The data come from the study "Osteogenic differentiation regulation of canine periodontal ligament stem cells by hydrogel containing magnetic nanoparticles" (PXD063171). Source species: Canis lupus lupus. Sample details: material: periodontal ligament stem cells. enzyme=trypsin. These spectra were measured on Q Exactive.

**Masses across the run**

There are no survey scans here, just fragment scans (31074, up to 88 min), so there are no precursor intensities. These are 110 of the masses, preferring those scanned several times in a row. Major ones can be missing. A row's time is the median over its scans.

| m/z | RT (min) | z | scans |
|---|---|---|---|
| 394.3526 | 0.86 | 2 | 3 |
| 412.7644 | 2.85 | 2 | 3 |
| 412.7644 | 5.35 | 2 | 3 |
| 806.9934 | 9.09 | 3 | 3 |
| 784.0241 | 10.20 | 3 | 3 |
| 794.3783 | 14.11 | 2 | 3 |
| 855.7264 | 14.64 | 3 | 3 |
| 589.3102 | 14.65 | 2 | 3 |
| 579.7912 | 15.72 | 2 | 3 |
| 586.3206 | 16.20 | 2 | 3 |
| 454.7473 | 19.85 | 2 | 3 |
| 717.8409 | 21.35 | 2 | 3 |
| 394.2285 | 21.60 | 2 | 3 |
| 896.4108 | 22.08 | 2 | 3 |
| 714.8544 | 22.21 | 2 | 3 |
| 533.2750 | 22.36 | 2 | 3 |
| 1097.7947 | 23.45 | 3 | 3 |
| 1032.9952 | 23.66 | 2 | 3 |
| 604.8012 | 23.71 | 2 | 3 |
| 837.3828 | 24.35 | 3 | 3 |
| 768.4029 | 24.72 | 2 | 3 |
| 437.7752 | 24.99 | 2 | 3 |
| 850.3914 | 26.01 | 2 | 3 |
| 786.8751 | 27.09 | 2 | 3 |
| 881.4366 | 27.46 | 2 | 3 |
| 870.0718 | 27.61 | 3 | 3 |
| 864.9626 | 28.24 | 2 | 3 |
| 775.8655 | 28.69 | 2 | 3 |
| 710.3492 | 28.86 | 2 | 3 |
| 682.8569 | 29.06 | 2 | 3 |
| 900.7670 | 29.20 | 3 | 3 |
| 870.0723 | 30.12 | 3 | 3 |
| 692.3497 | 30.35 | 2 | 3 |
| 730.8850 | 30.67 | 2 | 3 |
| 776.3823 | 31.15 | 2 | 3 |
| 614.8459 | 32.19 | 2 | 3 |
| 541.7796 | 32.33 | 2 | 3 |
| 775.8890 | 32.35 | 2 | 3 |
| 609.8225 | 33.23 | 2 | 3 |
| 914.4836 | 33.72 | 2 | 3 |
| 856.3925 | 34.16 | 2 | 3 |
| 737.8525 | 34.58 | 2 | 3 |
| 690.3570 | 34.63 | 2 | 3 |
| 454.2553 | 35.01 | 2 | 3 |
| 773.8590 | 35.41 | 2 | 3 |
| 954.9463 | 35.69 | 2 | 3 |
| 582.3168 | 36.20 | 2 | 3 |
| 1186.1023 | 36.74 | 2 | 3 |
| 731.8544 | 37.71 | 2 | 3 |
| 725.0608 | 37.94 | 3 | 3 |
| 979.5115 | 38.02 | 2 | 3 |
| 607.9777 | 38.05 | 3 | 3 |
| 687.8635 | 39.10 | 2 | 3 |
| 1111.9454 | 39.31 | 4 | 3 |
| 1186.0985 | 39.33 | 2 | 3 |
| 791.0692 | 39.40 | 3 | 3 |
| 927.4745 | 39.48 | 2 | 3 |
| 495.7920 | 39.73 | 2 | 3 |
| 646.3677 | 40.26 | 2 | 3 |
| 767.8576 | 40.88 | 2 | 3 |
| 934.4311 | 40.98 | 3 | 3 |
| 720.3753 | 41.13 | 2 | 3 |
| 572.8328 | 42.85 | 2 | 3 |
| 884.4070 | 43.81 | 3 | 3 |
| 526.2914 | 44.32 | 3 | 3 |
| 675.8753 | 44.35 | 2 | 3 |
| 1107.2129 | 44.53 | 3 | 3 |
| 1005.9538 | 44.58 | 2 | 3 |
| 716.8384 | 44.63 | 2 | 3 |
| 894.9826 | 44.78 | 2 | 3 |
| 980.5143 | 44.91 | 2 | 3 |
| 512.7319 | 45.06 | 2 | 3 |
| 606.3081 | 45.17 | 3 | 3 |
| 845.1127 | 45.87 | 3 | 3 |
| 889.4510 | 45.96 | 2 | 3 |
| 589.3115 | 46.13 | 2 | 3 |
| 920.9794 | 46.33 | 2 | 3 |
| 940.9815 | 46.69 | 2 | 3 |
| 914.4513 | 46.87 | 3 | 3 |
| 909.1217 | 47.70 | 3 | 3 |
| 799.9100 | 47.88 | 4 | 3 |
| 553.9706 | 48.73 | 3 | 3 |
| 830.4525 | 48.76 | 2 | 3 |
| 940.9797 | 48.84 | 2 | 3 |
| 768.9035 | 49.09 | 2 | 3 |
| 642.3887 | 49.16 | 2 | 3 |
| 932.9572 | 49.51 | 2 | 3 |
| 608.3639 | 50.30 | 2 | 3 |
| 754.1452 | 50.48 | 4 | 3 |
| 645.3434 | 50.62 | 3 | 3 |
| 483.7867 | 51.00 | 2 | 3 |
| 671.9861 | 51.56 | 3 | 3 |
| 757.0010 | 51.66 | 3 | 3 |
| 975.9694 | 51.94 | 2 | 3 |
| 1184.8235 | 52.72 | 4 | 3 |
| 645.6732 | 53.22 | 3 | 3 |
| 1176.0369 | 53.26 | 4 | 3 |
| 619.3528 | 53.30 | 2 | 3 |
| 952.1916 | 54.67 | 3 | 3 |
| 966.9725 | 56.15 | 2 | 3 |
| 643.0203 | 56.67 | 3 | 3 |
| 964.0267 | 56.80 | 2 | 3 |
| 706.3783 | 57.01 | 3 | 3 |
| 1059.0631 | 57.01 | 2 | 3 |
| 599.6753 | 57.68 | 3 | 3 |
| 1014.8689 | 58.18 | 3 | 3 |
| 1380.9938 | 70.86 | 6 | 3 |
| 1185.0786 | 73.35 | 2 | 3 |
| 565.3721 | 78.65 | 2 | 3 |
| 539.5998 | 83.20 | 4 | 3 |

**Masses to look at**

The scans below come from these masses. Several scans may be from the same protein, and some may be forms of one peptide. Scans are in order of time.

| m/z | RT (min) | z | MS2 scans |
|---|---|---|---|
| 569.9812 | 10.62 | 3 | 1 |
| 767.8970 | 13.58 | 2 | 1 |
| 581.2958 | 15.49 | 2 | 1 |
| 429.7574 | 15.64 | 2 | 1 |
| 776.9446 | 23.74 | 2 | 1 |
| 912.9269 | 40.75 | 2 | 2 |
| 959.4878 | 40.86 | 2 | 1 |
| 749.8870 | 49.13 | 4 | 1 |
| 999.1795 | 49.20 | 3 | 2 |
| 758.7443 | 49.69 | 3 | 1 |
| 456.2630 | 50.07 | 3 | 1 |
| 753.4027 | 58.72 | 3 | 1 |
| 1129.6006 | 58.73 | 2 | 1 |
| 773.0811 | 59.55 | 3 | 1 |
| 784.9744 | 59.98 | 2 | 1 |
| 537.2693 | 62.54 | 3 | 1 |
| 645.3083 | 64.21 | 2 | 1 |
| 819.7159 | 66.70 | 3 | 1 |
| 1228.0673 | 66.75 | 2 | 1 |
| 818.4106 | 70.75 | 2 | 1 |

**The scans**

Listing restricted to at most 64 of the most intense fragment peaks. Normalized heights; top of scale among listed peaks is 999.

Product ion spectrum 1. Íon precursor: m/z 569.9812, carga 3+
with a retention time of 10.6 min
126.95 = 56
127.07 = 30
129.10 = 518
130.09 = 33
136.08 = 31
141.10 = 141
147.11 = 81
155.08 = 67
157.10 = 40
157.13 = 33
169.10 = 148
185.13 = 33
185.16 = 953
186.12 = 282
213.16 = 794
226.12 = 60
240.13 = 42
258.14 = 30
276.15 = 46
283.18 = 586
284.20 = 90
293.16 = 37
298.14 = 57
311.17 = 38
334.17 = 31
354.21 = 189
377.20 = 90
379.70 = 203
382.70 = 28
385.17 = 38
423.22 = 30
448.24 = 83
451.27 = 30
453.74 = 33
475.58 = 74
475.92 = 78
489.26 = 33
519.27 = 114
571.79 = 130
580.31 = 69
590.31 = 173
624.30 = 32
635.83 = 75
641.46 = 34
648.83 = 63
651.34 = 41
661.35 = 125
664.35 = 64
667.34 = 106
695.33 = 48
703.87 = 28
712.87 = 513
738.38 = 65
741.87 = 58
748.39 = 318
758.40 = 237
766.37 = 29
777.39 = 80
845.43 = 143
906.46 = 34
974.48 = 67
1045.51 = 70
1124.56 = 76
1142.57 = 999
Proposed peptide: VLAPGKPAESPAAAATEK
Certainty: very strong, 99%
Identified fragments: 147.11 (y1) | 276.15 (y2) | 377.20 (y3) | 448.24 (y4) | 519.27 (y5) | 590.31 (y6) | 661.35 (y7) | 758.40 (y8) | 379.70 (y8 2+) | 845.43 (y9) | 423.22 (y9 2+) | 974.48 (y10) | 1045.51 (y11) | 1142.57 (y12) | 571.79 (y12 2+) | 635.83 (y13 2+) | 664.35 (y14 2+) | 712.87 (y15 2+) | 475.58 (y15 3+) | 748.39 (y16 2+) | 213.16 (b2) | 129.10 (y1-H2O) | 130.09 (y1-NH3) | 258.14 (y2-H2O) | 1124.56 (y12-H2O) | 703.87 (y15-H2O 2+) | 185.16 (a2) | 141.10 (int AP-CO) | 155.08 (int PG) | 157.13 (int LA-CO) | 169.10 (int AP) | 185.13 (int LA) | 186.12 (int GK) | 226.12 (int APG) | 240.13 (int PAA) | 283.18 (int PGK) | 298.14 (int PAE) | 311.17 (int PAAA) | 354.21 (int APGK) | 385.17 (int PAES) | 451.27 (int PGKPA) | 580.31 (int PGKPAE) | 475.92 (y15 3+ isotope)

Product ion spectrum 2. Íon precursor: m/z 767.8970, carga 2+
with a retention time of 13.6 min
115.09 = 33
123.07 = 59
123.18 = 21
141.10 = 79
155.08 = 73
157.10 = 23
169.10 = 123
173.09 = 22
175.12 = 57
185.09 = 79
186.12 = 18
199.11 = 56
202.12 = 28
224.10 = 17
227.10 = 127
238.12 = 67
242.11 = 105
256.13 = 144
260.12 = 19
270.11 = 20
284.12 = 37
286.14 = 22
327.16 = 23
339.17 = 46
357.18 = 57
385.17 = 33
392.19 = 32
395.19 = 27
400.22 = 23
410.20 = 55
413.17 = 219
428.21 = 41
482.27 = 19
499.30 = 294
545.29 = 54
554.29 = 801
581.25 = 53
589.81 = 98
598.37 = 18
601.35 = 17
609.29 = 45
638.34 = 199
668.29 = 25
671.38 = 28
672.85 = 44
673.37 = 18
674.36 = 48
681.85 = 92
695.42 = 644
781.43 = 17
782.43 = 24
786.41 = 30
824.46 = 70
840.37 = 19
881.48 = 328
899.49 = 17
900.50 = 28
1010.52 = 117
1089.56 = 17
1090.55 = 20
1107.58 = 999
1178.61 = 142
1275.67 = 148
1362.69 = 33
Proposed peptide: ATSPAPEGEPVPQVR
Certainty: very strong, 99%
Identified fragments: 175.12 (y1) | 499.30 (y4) | 598.37 (y5) | 695.42 (y6) | 824.46 (y7) | 881.48 (y8) | 1010.52 (y9) | 1107.58 (y10) | 554.29 (y10 2+) | 1178.61 (y11) | 589.81 (y11 2+) | 1275.67 (y12) | 638.34 (y12 2+) | 1362.69 (y13) | 681.85 (y13 2+) | 173.09 (b2) | 260.12 (b3) | 357.18 (b4) | 428.21 (b5) | 840.37 (b9) | 482.27 (y4-NH3) | 1089.56 (y10-H2O) | 1090.55 (y10-NH3) | 545.29 (y10-H2O 2+) | 672.85 (y13-H2O 2+) | 155.08 (b2-H2O) | 242.11 (b3-H2O) | 339.17 (b4-H2O) | 410.20 (b5-H2O) | 400.22 (a5) | 141.10 (int PA-CO) | 157.10 (int SP-CO) | 169.10 (int PA) | 185.09 (int SP) | 199.11 (int PE-CO) | 227.10 (int PE) | 238.12 (int SPA-H2O) | 256.13 (int SPA) | 284.12 (int PEG) | 286.14 (int TSP) | 395.19 (int PAPE) | 413.17 (int PEGE) | 609.29 (int PEGEPV)

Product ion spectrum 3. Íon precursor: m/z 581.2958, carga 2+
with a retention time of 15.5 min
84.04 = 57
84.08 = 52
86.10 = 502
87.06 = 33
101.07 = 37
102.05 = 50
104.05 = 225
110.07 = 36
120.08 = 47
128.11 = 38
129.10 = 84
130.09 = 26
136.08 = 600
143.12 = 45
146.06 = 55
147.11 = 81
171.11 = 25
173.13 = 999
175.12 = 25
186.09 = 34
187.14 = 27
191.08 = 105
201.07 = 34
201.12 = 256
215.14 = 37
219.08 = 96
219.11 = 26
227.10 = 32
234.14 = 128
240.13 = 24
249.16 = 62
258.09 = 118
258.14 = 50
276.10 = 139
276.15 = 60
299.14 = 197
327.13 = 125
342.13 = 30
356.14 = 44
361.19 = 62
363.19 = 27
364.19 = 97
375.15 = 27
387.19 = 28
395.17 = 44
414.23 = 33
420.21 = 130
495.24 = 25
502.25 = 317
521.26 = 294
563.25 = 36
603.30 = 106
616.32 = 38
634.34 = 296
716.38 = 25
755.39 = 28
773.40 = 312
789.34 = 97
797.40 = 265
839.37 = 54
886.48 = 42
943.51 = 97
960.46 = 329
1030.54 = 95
Proposed peptide: MSGLGLTPEEK
Certainty: very strong, 99%
Identified fragments: 147.11 (y1) | 276.15 (y2) | 502.25 (y4) | 603.30 (y5) | 716.38 (y6) | 773.40 (y7) | 886.48 (y8) | 943.51 (y9) | 1030.54 (y10) | 219.08 (b2) | 276.10 (b3) | 129.10 (y1-H2O) | 130.09 (y1-NH3) | 258.14 (y2-H2O) | 387.19 (y3-H2O) | 755.39 (y7-H2O) | 201.07 (b2-H2O) | 258.09 (b3-H2O) | 191.08 (a2) | 356.14 (int PEE) | 84.04 (imm(E-H2O)) | 84.08 (imm(K-NH3)) | 86.10 (imm(L/I)) | 102.05 (imm(E)) | 104.05 (imm(M))

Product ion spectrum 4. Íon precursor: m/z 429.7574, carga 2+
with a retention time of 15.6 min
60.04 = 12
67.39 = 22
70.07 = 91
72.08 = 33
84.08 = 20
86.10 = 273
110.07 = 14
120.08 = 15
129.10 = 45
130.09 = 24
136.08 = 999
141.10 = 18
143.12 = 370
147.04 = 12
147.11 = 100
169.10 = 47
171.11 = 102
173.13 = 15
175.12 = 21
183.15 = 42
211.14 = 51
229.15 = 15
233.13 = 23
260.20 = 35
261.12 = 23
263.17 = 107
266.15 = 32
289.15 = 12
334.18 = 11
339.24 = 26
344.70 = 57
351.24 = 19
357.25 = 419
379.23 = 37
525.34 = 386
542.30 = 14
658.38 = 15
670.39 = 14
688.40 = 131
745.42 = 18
Proposed peptide: GLYPAPLK
Certainty: strong, 95%
Identified fragments: 147.11 (y1) | 260.20 (y2) | 357.25 (y3) | 525.34 (y5) | 263.17 (y5 2+) | 688.40 (y6) | 344.70 (y6 2+) | 171.11 (b2) | 334.18 (b3) | 129.10 (y1-H2O) | 130.09 (y1-NH3) | 339.24 (y3-H2O) | 143.12 (a2) | 141.10 (int PA-CO) | 169.10 (int PA) | 183.15 (int PL-CO) | 211.14 (int PL) | 233.13 (int YP-CO) | 261.12 (int YP) | 266.15 (int PAP) | 379.23 (int PAPL) | 70.07 (imm(P)) | 84.08 (imm(K-NH3)) | 86.10 (imm(L/I)) | 136.08 (imm(Y))

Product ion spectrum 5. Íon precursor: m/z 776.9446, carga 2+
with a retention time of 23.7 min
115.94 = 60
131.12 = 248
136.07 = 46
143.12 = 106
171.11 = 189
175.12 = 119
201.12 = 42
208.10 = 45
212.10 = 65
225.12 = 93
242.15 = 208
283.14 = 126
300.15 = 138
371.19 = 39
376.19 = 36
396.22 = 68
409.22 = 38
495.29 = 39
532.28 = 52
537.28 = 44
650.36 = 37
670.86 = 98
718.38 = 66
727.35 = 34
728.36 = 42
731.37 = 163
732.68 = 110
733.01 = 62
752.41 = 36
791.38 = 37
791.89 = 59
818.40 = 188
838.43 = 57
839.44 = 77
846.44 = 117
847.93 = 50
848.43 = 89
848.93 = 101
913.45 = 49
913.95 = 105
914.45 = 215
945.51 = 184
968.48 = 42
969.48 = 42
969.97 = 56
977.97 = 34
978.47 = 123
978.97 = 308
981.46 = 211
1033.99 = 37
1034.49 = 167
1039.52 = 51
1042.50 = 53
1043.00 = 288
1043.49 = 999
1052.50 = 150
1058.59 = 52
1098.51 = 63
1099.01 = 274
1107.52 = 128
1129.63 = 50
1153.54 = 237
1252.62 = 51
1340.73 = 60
Proposed peptide: VLPNAIVQSVGVSGGR
Certainty: strong, 90%
Identified fragments: 175.12 (y1) | 376.19 (y4) | 532.28 (y6) | 718.38 (y8) | 846.44 (y9) | 945.51 (y10) | 1058.59 (y11) | 1129.63 (y12) | 1340.73 (y14) | 670.86 (y14 2+) | 495.29 (b5)
Likely also present: LQEEMLQREEAESTLQSFR (3+), giving 242.15 (b2) | 371.19 (b3) | 409.22 (y3) | 537.28 (y4) | 650.36 (y5) | 838.43 (y7)

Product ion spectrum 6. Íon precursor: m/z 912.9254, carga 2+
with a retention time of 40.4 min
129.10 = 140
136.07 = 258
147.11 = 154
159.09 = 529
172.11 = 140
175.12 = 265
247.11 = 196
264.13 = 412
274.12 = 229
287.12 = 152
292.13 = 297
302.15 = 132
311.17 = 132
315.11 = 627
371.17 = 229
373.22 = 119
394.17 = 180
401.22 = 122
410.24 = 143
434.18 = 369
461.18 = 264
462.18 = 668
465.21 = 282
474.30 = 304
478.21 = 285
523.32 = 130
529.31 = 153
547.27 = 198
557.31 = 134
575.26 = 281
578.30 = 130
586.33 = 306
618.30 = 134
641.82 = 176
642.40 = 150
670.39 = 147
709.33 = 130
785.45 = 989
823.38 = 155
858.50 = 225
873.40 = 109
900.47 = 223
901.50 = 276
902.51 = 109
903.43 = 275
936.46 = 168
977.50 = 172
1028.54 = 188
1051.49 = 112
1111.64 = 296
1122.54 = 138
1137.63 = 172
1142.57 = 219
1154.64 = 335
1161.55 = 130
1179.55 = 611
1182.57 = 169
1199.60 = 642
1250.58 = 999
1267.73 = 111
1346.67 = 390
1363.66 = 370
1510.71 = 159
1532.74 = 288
Proposed peptide: PGC[+57.0215]FIAGADINMLASC[+57.0215]K
Certainty: very strong, 99%
Identified fragments: 147.11 (y1) | 394.17 (y3) | 465.21 (y4) | 578.30 (y5) | 709.33 (y6) | 823.38 (y7) | 936.46 (y8) | 1051.49 (y9) | 1122.54 (y10) | 1179.55 (y11) | 1250.58 (y12) | 1363.66 (y13) | 1510.71 (y14) | 315.11 (b3) | 462.18 (b4) | 575.26 (b5) | 129.10 (y1-H2O) | 1161.55 (y11-H2O) | 287.12 (a3) | 434.18 (a4) | 547.27 (a5) | 478.21 (int GC[+57.0215]FI)

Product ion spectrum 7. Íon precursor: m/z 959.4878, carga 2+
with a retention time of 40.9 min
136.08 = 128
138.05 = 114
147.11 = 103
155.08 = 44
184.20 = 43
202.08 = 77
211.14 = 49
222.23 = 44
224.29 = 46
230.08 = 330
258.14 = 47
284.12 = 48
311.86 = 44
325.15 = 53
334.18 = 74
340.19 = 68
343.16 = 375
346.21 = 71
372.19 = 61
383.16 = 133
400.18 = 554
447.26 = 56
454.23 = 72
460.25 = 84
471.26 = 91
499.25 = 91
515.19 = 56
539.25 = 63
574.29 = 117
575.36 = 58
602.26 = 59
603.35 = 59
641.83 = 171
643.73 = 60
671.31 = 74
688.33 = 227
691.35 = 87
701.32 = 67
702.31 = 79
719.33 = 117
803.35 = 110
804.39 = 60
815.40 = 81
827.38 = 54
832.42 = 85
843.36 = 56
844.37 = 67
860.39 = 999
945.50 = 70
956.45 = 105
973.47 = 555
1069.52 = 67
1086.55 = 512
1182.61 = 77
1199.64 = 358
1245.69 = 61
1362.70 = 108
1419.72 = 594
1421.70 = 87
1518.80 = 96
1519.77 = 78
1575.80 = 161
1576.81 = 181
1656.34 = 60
Proposed peptide: NDLGVGYLLIGDNNNAQK
Certainty: very strong, 99%
Identified fragments: 147.11 (y1) | 346.21 (y3) | 460.25 (y4) | 574.29 (y5) | 688.33 (y6) | 803.35 (y7) | 860.39 (y8) | 973.47 (y9) | 1086.55 (y10) | 1199.64 (y11) | 1362.70 (y12) | 1419.72 (y13) | 1518.80 (y14) | 1575.80 (y15) | 230.08 (b2) | 343.16 (b3) | 400.18 (b4) | 499.25 (b5) | 719.33 (b7) | 832.42 (b8) | 945.50 (b9) | 258.14 (y2-NH3) | 671.31 (y6-NH3) | 843.36 (y8-NH3) | 956.45 (y9-NH3) | 1069.52 (y10-NH3) | 1182.61 (y11-NH3) | 325.15 (b3-H2O) | 383.16 (b4-NH3) | 539.25 (b6-NH3) | 701.32 (b7-H2O) | 702.31 (b7-NH3) | 815.40 (b8-NH3) | 202.08 (a2) | 372.19 (a4) | 471.26 (a5) | 691.35 (a7) | 334.18 (int GYL) | 447.26 (int GYLL) | 136.08 (imm(Y)) | 1576.81 (y15 isotope)

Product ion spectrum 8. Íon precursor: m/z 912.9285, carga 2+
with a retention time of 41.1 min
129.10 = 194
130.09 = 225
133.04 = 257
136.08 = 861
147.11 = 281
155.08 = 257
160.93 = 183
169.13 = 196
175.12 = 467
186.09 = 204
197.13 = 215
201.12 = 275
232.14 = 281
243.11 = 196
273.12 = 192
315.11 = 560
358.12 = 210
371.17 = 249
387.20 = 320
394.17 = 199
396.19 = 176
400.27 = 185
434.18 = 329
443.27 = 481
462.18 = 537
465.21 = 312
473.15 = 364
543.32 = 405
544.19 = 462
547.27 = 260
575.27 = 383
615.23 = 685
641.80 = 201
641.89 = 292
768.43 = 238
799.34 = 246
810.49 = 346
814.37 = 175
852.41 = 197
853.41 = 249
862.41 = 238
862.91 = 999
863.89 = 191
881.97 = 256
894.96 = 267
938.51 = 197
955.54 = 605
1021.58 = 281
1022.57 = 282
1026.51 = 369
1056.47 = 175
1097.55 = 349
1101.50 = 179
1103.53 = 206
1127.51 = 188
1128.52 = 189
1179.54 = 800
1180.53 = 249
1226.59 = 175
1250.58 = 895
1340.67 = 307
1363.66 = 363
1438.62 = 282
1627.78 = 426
Same precursor as scan 6. Recurring here: scan 6's b4, b5, y1, y3, y4, y11, y12 and y13.
Proposed peptide: PGC[+57.0215]FIAGADINMLASC[+57.0215]K
Certainty: very strong, 99%
Identified fragments: 147.11 (y1) | 394.17 (y3) | 465.21 (y4) | 1179.54 (y11) | 1250.58 (y12) | 1363.66 (y13) | 155.08 (b2) | 315.11 (b3) | 462.18 (b4) | 575.27 (b5) | 129.10 (y1-H2O) | 130.09 (y1-NH3) | 434.18 (a4) | 547.27 (a5) | 133.04 (imm(C(cam)))

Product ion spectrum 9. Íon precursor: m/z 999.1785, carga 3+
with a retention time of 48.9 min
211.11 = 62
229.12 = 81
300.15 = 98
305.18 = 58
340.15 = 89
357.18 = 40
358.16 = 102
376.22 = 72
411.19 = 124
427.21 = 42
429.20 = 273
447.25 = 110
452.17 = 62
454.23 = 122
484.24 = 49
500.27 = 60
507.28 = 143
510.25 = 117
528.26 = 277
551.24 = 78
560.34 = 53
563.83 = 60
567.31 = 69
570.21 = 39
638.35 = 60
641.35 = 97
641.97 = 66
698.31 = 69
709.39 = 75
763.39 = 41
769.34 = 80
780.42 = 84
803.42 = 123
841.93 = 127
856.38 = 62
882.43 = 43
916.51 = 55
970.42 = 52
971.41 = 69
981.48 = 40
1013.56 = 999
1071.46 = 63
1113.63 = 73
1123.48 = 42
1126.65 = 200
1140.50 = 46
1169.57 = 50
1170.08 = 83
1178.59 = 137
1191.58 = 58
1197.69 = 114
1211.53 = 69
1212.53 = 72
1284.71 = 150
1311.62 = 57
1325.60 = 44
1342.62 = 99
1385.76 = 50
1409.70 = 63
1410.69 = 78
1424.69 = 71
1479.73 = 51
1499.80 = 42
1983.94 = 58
Proposed peptide: EVEAVIPGHC[+57.0215]VFASNTSALPINEIAAASK
Certainty: very strong, 99%
Identified fragments: 305.18 (y3) | 376.22 (y4) | 447.25 (y5) | 560.34 (y6) | 803.42 (y8) | 916.51 (y9) | 1013.56 (y10) | 507.28 (y10 2+) | 1126.65 (y11) | 563.83 (y11 2+) | 1197.69 (y12) | 1284.71 (y13) | 1385.76 (y14) | 1499.80 (y15) | 229.12 (b2) | 358.16 (b3) | 429.20 (b4) | 528.26 (b5) | 641.35 (b6) | 1191.58 (b11) | 1169.57 (y23-NH3 2+) | 211.11 (b2-H2O) | 340.15 (b3-H2O) | 411.19 (b4-H2O) | 510.25 (b5-H2O) | 500.27 (a5) | 300.15 (int VEA) | 357.18 (int INE) | 452.17 (int PGHC[+57.0215]) | 454.23 (int PINE) | 551.24 (int PGHC[+57.0215]V) | 567.31 (int PINEI) | 638.35 (int PINEIA) | 698.31 (int PGHC[+57.0215]VF) | 1170.08 (y23-NH3 2+ isotope)

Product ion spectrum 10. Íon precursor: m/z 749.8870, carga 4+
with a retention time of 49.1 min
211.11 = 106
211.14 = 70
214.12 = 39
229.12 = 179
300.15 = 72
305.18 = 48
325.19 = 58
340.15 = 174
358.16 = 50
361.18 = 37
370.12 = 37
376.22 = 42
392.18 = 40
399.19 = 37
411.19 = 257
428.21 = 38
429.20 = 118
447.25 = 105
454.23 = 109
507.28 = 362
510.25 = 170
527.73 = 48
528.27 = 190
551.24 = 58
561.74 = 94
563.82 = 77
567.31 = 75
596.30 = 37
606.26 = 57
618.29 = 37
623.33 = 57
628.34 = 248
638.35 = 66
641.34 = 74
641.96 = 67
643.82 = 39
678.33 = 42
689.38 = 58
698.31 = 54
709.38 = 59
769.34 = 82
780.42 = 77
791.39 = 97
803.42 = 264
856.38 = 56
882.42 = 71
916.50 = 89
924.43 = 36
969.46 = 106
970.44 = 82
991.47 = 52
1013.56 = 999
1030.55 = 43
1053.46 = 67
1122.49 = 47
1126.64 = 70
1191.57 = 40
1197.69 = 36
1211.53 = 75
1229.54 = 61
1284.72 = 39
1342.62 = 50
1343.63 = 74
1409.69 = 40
Proposed peptide: EVEAVIPGHC[+57.0215]VFASNTSALPINEIAAASK selected as M+1
Certainty: very strong, 98%
Identified fragments: 305.18 (y3) | 376.22 (y4) | 447.25 (y5) | 689.38 (y7) | 803.42 (y8) | 916.50 (y9) | 1013.56 (y10) | 507.28 (y10 2+) | 1126.64 (y11) | 563.82 (y11 2+) | 1197.69 (y12) | 1284.72 (y13) | 229.12 (b2) | 358.16 (b3) | 429.20 (b4) | 528.27 (b5) | 641.34 (b6) | 1191.57 (b11) | 596.30 (b11 2+) | 1409.69 (b13) | 211.11 (b2-H2O) | 340.15 (b3-H2O) | 411.19 (b4-H2O) | 510.25 (b5-H2O) | 623.33 (b6-H2O) | 211.14 (int IP) | 214.12 (int AAA) | 300.15 (int VEA) | 325.19 (int PIN) | 428.21 (int NEIA) | 454.23 (int PINE) | 551.24 (int PGHC[+57.0215]V) | 567.31 (int PINEI) | 638.35 (int PINEIA) | 698.31 (int PGHC[+57.0215]VF)

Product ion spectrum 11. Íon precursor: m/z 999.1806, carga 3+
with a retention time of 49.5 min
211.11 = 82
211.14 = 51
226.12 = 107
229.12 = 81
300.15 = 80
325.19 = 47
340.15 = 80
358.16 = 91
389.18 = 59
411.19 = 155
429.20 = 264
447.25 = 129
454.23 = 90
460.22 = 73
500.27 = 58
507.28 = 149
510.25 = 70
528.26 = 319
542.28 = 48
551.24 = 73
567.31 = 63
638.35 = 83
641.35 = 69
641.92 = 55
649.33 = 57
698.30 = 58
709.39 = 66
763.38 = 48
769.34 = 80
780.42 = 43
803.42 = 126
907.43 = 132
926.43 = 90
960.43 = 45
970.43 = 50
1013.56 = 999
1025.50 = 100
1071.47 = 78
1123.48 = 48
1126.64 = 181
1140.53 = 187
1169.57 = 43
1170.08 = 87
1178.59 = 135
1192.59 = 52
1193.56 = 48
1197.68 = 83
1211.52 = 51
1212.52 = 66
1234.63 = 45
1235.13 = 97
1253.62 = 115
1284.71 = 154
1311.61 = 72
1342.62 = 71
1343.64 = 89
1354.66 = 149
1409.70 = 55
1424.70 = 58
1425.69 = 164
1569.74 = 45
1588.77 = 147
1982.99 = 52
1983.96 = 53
The same precursor as scan 9. Shared peaks include scan 9's b6, y5, y8, y10, y10 2+, y11, y12 and y13.
Proposed peptide: EVEAVIPGHC[+57.0215]VFASNTSALPINEIAAASK
Certainty: strong, 90%
Identified fragments: 447.25 (y5) | 803.42 (y8) | 1013.56 (y10) | 507.28 (y10 2+) | 1126.64 (y11) | 1197.68 (y12) | 1284.71 (y13) | 1234.63 (y24 2+) | 229.12 (b2) | 358.16 (b3) | 429.20 (b4) | 528.26 (b5) | 641.35 (b6) | 1169.57 (y23-NH3 2+) | 211.11 (b2-H2O) | 340.15 (b3-H2O) | 411.19 (b4-H2O) | 510.25 (b5-H2O) | 926.43 (b18-H2O 2+) | 500.27 (a5) | 211.14 (int IP) | 300.15 (int VEA) | 325.19 (int PIN) | 454.23 (int PINE) | 551.24 (int PGHC[+57.0215]V) | 567.31 (int PINEI) | 638.35 (int PINEIA) | 698.30 (int PGHC[+57.0215]VF) | 1235.13 (y24 2+ isotope)

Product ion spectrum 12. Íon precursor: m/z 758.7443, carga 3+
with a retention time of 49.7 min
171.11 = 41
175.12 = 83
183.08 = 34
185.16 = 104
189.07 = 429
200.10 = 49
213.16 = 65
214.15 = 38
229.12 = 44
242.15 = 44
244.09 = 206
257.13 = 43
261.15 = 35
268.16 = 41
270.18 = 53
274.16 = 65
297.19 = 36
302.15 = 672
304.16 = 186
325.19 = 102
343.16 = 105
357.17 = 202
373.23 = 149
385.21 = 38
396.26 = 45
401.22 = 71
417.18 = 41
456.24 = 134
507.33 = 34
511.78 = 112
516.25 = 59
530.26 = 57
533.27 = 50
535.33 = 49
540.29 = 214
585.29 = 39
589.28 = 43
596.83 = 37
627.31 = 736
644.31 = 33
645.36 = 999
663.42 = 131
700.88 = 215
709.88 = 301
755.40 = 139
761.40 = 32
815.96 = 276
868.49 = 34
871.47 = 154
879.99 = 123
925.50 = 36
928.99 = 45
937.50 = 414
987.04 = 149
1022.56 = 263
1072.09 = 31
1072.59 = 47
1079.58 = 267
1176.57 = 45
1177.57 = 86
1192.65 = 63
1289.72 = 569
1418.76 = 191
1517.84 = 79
Proposed peptide: MGLVDQLVEPLGPGLKPPEER
Certainty: very strong, 99%
Identified fragments: 175.12 (y1) | 304.16 (y2) | 530.26 (y4) | 627.31 (y5) | 755.40 (y6) | 868.49 (y7) | 925.50 (y8) | 1022.56 (y9) | 511.78 (y9 2+) | 1079.58 (y10) | 540.29 (y10 2+) | 1192.65 (y11) | 596.83 (y11 2+) | 1289.72 (y12) | 645.36 (y12 2+) | 1418.76 (y13) | 709.88 (y13 2+) | 815.96 (y15 2+) | 879.99 (y16 2+) | 937.50 (y17 2+) | 987.04 (y18 2+) | 1072.09 (y20 2+) | 189.07 (b2) | 302.15 (b3) | 401.22 (b4) | 516.25 (b5) | 644.31 (b6) | 700.88 (y13-H2O 2+) | 871.47 (y16-NH3 2+) | 928.99 (y17-NH3 2+) | 274.16 (a3) | 373.23 (a4) | 171.11 (int GL) | 185.16 (int LV-CO) | 213.16 (int LV) | 214.15 (int QL-CO) | 229.12 (int VE) | 242.15 (int QL) | 244.09 (int DQ) | 268.16 (int PLG) | 270.18 (int GLV) | 325.19 (int LGPG) | 343.16 (int VDQ) | 357.17 (int DQL) | 385.21 (int GLVD) | 456.24 (int LVDQ) | 535.33 (int PLGPGL) | 1072.59 (y20 2+ isotope)

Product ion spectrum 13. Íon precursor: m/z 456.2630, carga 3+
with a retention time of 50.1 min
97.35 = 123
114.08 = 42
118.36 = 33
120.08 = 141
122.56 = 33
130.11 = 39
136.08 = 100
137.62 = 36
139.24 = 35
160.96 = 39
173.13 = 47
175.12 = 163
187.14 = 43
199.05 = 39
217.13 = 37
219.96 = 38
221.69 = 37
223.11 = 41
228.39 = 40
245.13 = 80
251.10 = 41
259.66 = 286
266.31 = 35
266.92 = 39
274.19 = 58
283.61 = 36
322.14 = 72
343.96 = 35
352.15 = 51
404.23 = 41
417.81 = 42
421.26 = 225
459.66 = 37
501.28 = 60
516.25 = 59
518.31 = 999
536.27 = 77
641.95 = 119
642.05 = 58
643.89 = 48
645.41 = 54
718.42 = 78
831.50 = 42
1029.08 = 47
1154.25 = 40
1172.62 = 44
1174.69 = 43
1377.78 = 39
Proposed peptide: LTSYALSIPFVR
Certainty: very strong, 99%
Identified fragments: 175.12 (y1) | 274.19 (y2) | 421.26 (y3) | 518.31 (y4) | 259.66 (y4 2+) | 718.42 (y6) | 831.50 (y7) | 536.27 (b5) | 404.23 (y3-NH3) | 501.28 (y4-NH3) | 187.14 (a2) | 217.13 (int PF-CO) | 223.11 (int SY-CO) | 245.13 (int PF) | 251.10 (int SY) | 322.14 (int SYA) | 352.15 (int TSY) | 120.08 (imm(F)) | 136.08 (imm(Y))

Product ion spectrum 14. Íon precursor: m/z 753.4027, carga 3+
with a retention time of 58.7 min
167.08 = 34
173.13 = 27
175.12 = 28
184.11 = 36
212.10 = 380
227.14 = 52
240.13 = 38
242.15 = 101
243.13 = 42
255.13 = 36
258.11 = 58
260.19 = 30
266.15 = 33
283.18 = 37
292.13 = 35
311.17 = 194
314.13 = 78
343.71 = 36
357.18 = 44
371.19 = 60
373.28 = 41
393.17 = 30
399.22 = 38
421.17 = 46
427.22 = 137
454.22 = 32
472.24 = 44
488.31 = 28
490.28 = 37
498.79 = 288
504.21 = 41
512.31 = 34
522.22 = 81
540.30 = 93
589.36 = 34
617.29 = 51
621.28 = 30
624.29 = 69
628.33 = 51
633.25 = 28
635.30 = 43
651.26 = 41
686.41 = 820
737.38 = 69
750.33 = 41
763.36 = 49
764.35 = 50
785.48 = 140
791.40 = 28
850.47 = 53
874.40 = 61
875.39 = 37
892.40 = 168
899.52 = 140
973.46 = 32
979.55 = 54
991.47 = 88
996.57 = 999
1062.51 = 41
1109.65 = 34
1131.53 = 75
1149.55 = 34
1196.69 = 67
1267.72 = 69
Proposed peptide: GAIETYQEVASLPNVPTDLLK
Certainty: very strong, 99%
Identified fragments: 260.19 (y2) | 373.28 (y3) | 488.31 (y4) | 589.36 (y5) | 686.41 (y6) | 343.71 (y6 2+) | 785.48 (y7) | 899.52 (y8) | 996.57 (y9) | 498.79 (y9 2+) | 1109.65 (y10) | 1196.69 (y11) | 1267.72 (y12) | 242.15 (b3) | 371.19 (b4) | 472.24 (b5) | 635.30 (b6) | 763.36 (b7) | 892.40 (b8) | 991.47 (b9) | 1062.51 (b10) | 1149.55 (b11) | 490.28 (y9-NH3 2+) | 454.22 (b5-H2O) | 617.29 (b6-H2O) | 874.40 (b8-H2O) | 973.46 (b9-H2O) | 1131.53 (b11-H2O) | 184.11 (int PN-CO) | 212.10 (int PN) | 243.13 (int IE) | 258.11 (int QE) | 292.13 (int YQ) | 311.17 (int PNV) | 314.13 (int PTD) | 357.18 (int QEV) | 393.17 (int TYQ) | 421.17 (int YQE) | 427.22 (int PTDL) | 522.22 (int ETYQ) | 540.30 (int PTDLL) | 624.29 (int PNVPTD)

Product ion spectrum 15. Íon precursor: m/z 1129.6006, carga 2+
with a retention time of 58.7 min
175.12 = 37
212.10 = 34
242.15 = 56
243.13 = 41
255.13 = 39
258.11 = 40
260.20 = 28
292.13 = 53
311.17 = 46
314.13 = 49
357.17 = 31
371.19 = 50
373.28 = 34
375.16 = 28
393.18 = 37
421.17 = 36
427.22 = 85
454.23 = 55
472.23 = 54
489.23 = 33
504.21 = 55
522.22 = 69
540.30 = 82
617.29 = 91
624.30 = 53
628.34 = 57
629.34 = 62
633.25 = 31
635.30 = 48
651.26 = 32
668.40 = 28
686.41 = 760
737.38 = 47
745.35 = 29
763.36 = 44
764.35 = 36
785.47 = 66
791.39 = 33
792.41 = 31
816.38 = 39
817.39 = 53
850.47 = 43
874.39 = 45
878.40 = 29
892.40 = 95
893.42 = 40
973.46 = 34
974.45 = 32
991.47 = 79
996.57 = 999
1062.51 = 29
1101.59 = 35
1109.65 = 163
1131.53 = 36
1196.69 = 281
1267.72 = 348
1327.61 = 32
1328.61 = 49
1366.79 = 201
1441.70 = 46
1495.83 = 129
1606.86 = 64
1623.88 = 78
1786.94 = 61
The same neutral mass as scan 14, in a different charge state and at about the same time. The peaks in common include scan 14's y2, y3, y6, y7, y9, y10, y11 and y12.
Proposed peptide: GAIETYQEVASLPNVPTDLLK
Certainty: very strong, 99%
Identified fragments: 260.20 (y2) | 373.28 (y3) | 686.41 (y6) | 785.47 (y7) | 996.57 (y9) | 1109.65 (y10) | 1196.69 (y11) | 1267.72 (y12) | 1366.79 (y13) | 1495.83 (y14) | 1623.88 (y15) | 1786.94 (y16) | 242.15 (b3) | 371.19 (b4) | 472.23 (b5) | 635.30 (b6) | 763.36 (b7) | 892.40 (b8) | 991.47 (b9) | 1062.51 (b10) | 1606.86 (y15-NH3) | 454.23 (b5-H2O) | 617.29 (b6-H2O) | 745.35 (b7-H2O) | 874.39 (b8-H2O) | 973.46 (b9-H2O) | 1131.53 (b11-H2O) | 212.10 (int PN) | 243.13 (int IE) | 258.11 (int QE) | 292.13 (int YQ) | 311.17 (int PNV) | 314.13 (int PTD) | 357.17 (int QEV) | 375.16 (int TYQ-H2O) | 393.18 (int TYQ) | 421.17 (int YQE) | 427.22 (int PTDL) | 522.22 (int ETYQ) | 540.30 (int PTDLL) | 624.30 (int PNVPTD)

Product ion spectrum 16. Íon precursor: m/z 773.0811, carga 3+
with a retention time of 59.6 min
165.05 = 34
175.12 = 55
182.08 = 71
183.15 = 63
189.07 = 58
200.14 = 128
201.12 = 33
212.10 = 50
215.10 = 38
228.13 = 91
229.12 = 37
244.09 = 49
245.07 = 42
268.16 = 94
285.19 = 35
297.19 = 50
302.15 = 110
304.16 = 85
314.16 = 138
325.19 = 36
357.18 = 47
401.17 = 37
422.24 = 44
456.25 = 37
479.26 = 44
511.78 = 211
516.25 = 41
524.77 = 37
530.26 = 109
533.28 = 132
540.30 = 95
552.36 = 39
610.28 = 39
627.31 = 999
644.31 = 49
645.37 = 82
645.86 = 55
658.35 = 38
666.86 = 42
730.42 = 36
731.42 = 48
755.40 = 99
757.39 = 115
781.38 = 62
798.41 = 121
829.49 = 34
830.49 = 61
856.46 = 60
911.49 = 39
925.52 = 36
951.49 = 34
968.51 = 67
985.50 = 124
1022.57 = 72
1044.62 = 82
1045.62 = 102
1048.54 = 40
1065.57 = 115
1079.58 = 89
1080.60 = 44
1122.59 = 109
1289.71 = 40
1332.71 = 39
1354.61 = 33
Against scan 12, the neutral mass is about 43.01 Da heavier. Recurring here: scan 12's b2, b3, b5, b6, y1, y2, y4 and y5. Moved by the same mass, divided by the ion's charge: that scan's y6 to 798.41, y7 to 911.49, y8 to 968.51, y9 to 1065.57, y9 2+ to 533.28.
Proposed peptide: MGLVDQLVEPLGPGLK[+43.0058]PPEER
Certainty: strong, 90%
Identified fragments: 175.12 (y1) | 304.16 (y2) | 530.26 (y4) | 627.31 (y5) | 314.16 (y5 2+) | 798.41 (y6) | 911.49 (y7) | 456.25 (y7 2+) | 968.51 (y8) | 1065.57 (y9) | 533.28 (y9 2+) | 1122.59 (y10) | 666.86 (y12 2+) | 189.07 (b2) | 302.15 (b3) | 516.25 (b5) | 644.31 (b6) | 757.39 (b7) | 856.46 (b8) | 985.50 (b9) | 610.28 (y5-NH3) | 781.38 (y6-NH3) | 951.49 (y8-NH3) | 1048.54 (y9-NH3) | 524.77 (y9-NH3 2+) | 658.35 (y12-NH3 2+) | 201.12 (int VE-CO) | 212.10 (int GPG) | 215.10 (int VD) | 229.12 (int VE) | 244.09 (int DQ) | 268.16 (int PLG) | 285.19 (int LK[+43.0058]) | 325.19 (int LGPG) | 357.18 (int DQL) | 422.24 (int PLGPG)

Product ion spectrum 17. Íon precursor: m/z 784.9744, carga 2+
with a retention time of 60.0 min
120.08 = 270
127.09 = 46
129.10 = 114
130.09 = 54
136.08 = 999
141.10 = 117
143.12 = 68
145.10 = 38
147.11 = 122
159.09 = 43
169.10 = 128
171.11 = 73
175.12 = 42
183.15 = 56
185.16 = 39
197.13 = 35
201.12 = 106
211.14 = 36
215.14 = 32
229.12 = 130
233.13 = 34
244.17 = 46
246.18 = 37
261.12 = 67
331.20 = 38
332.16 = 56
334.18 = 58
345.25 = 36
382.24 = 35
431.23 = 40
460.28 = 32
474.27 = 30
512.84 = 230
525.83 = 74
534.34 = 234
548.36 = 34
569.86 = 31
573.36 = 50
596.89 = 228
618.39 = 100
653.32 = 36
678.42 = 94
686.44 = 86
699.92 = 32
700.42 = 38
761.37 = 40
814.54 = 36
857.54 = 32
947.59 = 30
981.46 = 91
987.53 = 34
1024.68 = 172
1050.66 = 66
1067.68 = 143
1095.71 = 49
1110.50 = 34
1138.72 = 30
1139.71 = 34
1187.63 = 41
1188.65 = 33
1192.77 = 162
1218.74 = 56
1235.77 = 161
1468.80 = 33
Compared with scan 4, the neutral mass is about 710.43 Da heavier. Shared peaks include scan 4's b2, b3 and y1. Moved by the same mass, divided by the ion's charge: scan 4's y3 to 1067.68 (y9 here), y5 to 1235.77 (y11 here), y5 2+ to 618.39 (y11 2+ here), y6 2+ to 699.92 (y12 2+ here).
Proposed peptide: GLYPAPLK[+43.0058]IIDVVK
Certainty: strong, 90%
Identified fragments: 147.11 (y1) | 246.18 (y2) | 345.25 (y3) | 460.28 (y4) | 573.36 (y5) | 686.44 (y6) | 857.54 (y7) | 1067.68 (y9) | 534.34 (y9 2+) | 1138.72 (y10) | 569.86 (y10 2+) | 1235.77 (y11) | 618.39 (y11 2+) | 699.92 (y12 2+) | 171.11 (b2) | 334.18 (b3) | 431.23 (b4) | 129.10 (y1-H2O) | 130.09 (y1-NH3) | 1050.66 (y9-NH3) | 525.83 (y9-NH3 2+) | 1218.74 (y11-NH3) | 143.12 (a2) | 141.10 (int PA-CO) | 169.10 (int PA) | 183.15 (int PL-CO) | 201.12 (int ID-CO) | 211.14 (int PL) | 229.12 (int ID) | 233.13 (int YP-CO) | 261.12 (int YP) | 332.16 (int YPA) | 382.24 (int PLK[+43.0058]) | 136.08 (imm(Y)) | 700.42 (y12 2+ isotope) | 1139.71 (y10 isotope)

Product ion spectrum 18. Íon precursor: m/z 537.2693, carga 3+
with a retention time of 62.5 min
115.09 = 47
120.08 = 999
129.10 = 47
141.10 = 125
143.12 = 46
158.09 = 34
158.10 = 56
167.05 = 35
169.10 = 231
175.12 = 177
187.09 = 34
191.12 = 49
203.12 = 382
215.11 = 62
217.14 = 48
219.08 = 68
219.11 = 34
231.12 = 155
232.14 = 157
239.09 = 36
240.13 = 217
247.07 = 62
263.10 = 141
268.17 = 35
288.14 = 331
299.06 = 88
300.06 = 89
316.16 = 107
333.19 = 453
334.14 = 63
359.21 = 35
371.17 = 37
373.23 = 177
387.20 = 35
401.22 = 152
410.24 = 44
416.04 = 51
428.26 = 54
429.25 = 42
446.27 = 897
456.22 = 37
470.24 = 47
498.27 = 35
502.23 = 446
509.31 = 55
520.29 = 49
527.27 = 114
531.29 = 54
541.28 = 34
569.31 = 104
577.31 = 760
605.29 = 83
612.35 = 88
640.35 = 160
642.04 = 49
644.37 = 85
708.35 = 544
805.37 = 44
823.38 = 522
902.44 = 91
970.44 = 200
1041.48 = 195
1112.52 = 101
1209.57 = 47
Proposed peptide: MVGLPAAFDMMLTGR
Certainty: very strong, 99%
Identified fragments: 175.12 (y1) | 232.14 (y2) | 333.19 (y3) | 446.27 (y4) | 577.31 (y5) | 708.35 (y6) | 823.38 (y7) | 970.44 (y8) | 1041.48 (y9) | 1112.52 (y10) | 1209.57 (y11) | 605.29 (y11 2+) | 231.12 (b2) | 288.14 (b3) | 401.22 (b4) | 498.27 (b5) | 569.31 (b6) | 640.35 (b7) | 902.44 (b9) | 158.09 (y1-NH3) | 215.11 (y2-NH3) | 316.16 (y3-NH3) | 428.26 (y4-H2O) | 429.25 (y4-NH3) | 805.37 (y7-H2O) | 203.12 (a2) | 373.23 (a4) | 612.35 (a7) | 141.10 (int PA-CO) | 169.10 (int PA) | 191.12 (int AF-CO) | 219.08 (int DM-CO) | 219.11 (int AF) | 240.13 (int PAA) | 247.07 (int DM) | 263.10 (int FD) | 268.17 (int GLP) | 334.14 (int AFD) | 387.20 (int PAAF) | 502.23 (int PAAFD) | 120.08 (imm(F))

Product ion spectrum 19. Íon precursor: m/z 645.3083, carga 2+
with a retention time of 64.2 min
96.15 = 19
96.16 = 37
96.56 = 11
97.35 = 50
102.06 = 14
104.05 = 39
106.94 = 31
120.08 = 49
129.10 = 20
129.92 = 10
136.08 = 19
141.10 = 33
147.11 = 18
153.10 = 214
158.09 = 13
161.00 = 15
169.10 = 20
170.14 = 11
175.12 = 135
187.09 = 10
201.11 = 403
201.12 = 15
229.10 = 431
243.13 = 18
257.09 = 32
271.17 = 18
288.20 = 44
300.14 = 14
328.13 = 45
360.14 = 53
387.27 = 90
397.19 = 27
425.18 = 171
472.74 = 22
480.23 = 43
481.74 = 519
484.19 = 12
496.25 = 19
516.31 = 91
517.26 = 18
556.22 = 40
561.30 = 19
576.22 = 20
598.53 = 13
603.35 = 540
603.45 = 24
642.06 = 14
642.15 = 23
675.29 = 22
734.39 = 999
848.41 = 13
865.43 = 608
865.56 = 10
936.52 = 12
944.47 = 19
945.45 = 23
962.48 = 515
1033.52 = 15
Proposed peptide: C[+39.9949]LAPMMSEVLR
Certainty: moderate, 75%
Identified fragments: 175.12 (y1) | 288.20 (y2) | 387.27 (y3) | 516.31 (y4) | 603.35 (y5) | 734.39 (y6) | 865.43 (y7) | 962.48 (y8) | 481.74 (y8 2+) | 1033.52 (y9) | 517.26 (y9 2+) | 257.09 (b2) | 328.13 (b3) | 425.18 (b4) | 556.22 (b5) | 158.09 (y1-NH3) | 271.17 (y2-NH3) | 848.41 (y7-NH3) | 944.47 (y8-H2O) | 945.45 (y8-NH3) | 472.74 (y8-H2O 2+) | 229.10 (a2) | 300.14 (a3) | 397.19 (a4) | 141.10 (int AP-CO) | 169.10 (int AP) | 360.14 (int PMM) | 576.22 (int PMMSE) | 675.29 (int PMMSEV) | 102.06 (imm(E)) | 104.05 (imm(M))

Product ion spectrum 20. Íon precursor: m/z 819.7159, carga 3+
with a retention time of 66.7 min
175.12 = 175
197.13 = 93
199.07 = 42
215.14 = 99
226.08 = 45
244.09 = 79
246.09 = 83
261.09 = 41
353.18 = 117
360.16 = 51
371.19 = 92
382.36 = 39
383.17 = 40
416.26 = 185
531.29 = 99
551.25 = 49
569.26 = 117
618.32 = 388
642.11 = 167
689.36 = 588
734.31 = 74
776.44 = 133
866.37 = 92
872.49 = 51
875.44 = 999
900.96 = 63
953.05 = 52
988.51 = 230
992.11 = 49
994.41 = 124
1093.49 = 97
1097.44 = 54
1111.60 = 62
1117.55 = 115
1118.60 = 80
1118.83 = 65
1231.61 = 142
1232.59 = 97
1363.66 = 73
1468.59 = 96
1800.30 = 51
Proposed peptide: ELQSEFMEVMNEIWASDQIR selected as M+2
Certainty: very strong, 99%
Identified fragments: 175.12 (y1) | 416.26 (y3) | 531.29 (y4) | 618.32 (y5) | 689.36 (y6) | 875.44 (y7) | 988.51 (y8) | 1117.55 (y9) | 1231.61 (y10) | 371.19 (b3) | 994.41 (b8) | 1093.49 (b9) | 353.18 (b3-H2O) | 569.26 (b5-H2O) | 215.14 (a2) | 226.08 (int NE-H2O) | 244.09 (int NE) | 246.09 (int MN) | 261.09 (int ME) | 360.16 (int MEV)

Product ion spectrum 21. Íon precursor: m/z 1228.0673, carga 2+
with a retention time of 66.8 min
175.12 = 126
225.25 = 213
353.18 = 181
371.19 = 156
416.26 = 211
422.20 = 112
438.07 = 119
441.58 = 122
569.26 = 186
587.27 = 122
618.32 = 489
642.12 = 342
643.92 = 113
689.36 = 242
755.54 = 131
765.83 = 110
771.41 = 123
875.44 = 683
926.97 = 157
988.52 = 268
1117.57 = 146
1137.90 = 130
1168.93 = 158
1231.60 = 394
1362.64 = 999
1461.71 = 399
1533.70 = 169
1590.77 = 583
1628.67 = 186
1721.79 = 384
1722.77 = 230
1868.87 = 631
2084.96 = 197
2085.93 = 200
Proposed peptide: ELQSEFMEVMNEIWASDQIR
Certainty: very strong, 99%
Identified fragments: 175.12 (y1) | 416.26 (y3) | 618.32 (y5) | 689.36 (y6) | 875.44 (y7) | 988.52 (y8) | 1117.57 (y9) | 1231.60 (y10) | 1362.64 (y11) | 1461.71 (y12) | 1590.77 (y13) | 1721.79 (y14) | 1868.87 (y15) | 2084.96 (y17) | 371.19 (b3) | 587.27 (b5) | 353.18 (b3-H2O) | 569.26 (b5-H2O)

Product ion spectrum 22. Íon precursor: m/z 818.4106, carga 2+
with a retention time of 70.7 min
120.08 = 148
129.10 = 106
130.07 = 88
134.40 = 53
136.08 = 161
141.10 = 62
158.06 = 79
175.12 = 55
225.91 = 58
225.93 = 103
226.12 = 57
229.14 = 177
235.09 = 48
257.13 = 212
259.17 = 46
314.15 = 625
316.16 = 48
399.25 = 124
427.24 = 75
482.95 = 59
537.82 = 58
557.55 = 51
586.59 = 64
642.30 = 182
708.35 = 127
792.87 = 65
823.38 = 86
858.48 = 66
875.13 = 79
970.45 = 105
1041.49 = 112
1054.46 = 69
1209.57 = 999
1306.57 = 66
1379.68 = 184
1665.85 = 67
Against scan 18, this peptide measures about 26.02 Da heavier. Recurring here: scan 18's y1, y6, y7, y8, y9 and y11. Shifted by that mass: that scan's b2 to 257.13, b3 to 314.15, b4 to 427.24.
Proposed peptide: [+26.0157]-MVGLPAAFDMMLTGR
Certainty: strong, 85%
Identified fragments: 175.12 (y1) | 708.35 (y6) | 823.38 (y7) | 970.45 (y8) | 1041.49 (y9) | 1209.57 (y11) | 1379.68 (y13) | 158.06 (b1) | 257.13 (b2) | 314.15 (b3) | 427.24 (b4) | 316.16 (y3-NH3) | 130.07 (a1) | 229.14 (a2) | 120.08 (imm(F))

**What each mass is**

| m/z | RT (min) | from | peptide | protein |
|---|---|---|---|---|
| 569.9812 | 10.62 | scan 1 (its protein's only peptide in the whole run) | VLAPGKPAESPAAAATEK | NDUFA7 (rests on one peptide) |
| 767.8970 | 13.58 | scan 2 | ATSPAPEGEPVPQVR | AIFM1 |
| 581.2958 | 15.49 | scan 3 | MSGLGLTPEEK | AIFM1 |
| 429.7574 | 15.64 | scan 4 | GLYPAPLK | HADHA |
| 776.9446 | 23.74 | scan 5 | VLPNAIVQSVGVSGGR | AIFM1 |
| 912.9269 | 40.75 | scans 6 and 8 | PGC[+57.0215]FIAGADINMLASC[+57.0215]K | HADHA |
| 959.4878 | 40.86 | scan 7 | NDLGVGYLLIGDNNNAQK | Aspartyl/asparaginyl beta-hydroxylase (A0A8C0T273) |
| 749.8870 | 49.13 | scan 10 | EVEAVIPGHC[+57.0215]VFASNTSALPINEIAAASK selected as M+1 | HADHA |
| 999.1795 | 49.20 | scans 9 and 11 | EVEAVIPGHC[+57.0215]VFASNTSALPINEIAAASK | HADHA |
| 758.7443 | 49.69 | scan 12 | MGLVDQLVEPLGPGLKPPEER | HADHA |
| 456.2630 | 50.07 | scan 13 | LTSYALSIPFVR | HADHA |
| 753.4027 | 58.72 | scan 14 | GAIETYQEVASLPNVPTDLLK | Aspartyl/asparaginyl beta-hydroxylase (A0A8C0T273) |
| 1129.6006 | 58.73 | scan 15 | GAIETYQEVASLPNVPTDLLK | Aspartyl/asparaginyl beta-hydroxylase (A0A8C0T273) |
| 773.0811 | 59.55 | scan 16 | MGLVDQLVEPLGPGLK[+43.0058]PPEER | HADHA |
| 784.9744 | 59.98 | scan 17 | GLYPAPLK[+43.0058]IIDVVK | HADHA |
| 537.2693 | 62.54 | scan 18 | MVGLPAAFDMMLTGR | HADHA |
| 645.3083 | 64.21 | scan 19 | C[+39.9949]LAPMMSEVLR (uncertain) | HADHA, if the peptide is right |
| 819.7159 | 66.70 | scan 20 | ELQSEFMEVMNEIWASDQIR selected as M+2 | HADHA |
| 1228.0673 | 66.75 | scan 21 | ELQSEFMEVMNEIWASDQIR | HADHA |
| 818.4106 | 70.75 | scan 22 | [+26.0157]-MVGLPAAFDMMLTGR | HADHA |

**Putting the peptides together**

- Scans 2, 3 and 5: 3 peptides of Apoptosis-inducing factor 1, mitochondrial (AIFM1, A0A8P0SMS5). These scans cover residues 99-109, 113-127 and 363-378 of its 622 residues.
- Scans 4, 6, 8, 9, 10, 11, 12, 13, 16, 17, 18, 20, 21 and 22: 8 peptides of Trifunctional enzyme subunit alpha, mitochondrial (HADHA, A0A8C0RD03). These scans cover residues 67-86, 95-111, 191-205, 215-235, 268-279, 296-309 and 461-489 of its 762 residues. Scan 19 may belong here too.
- Scans 7, 14 and 15: 2 peptides of Aspartyl/asparaginyl beta-hydroxylase (A0A8C0T273). These scans cover residues 807-827 and 865-882 of its 1165 residues.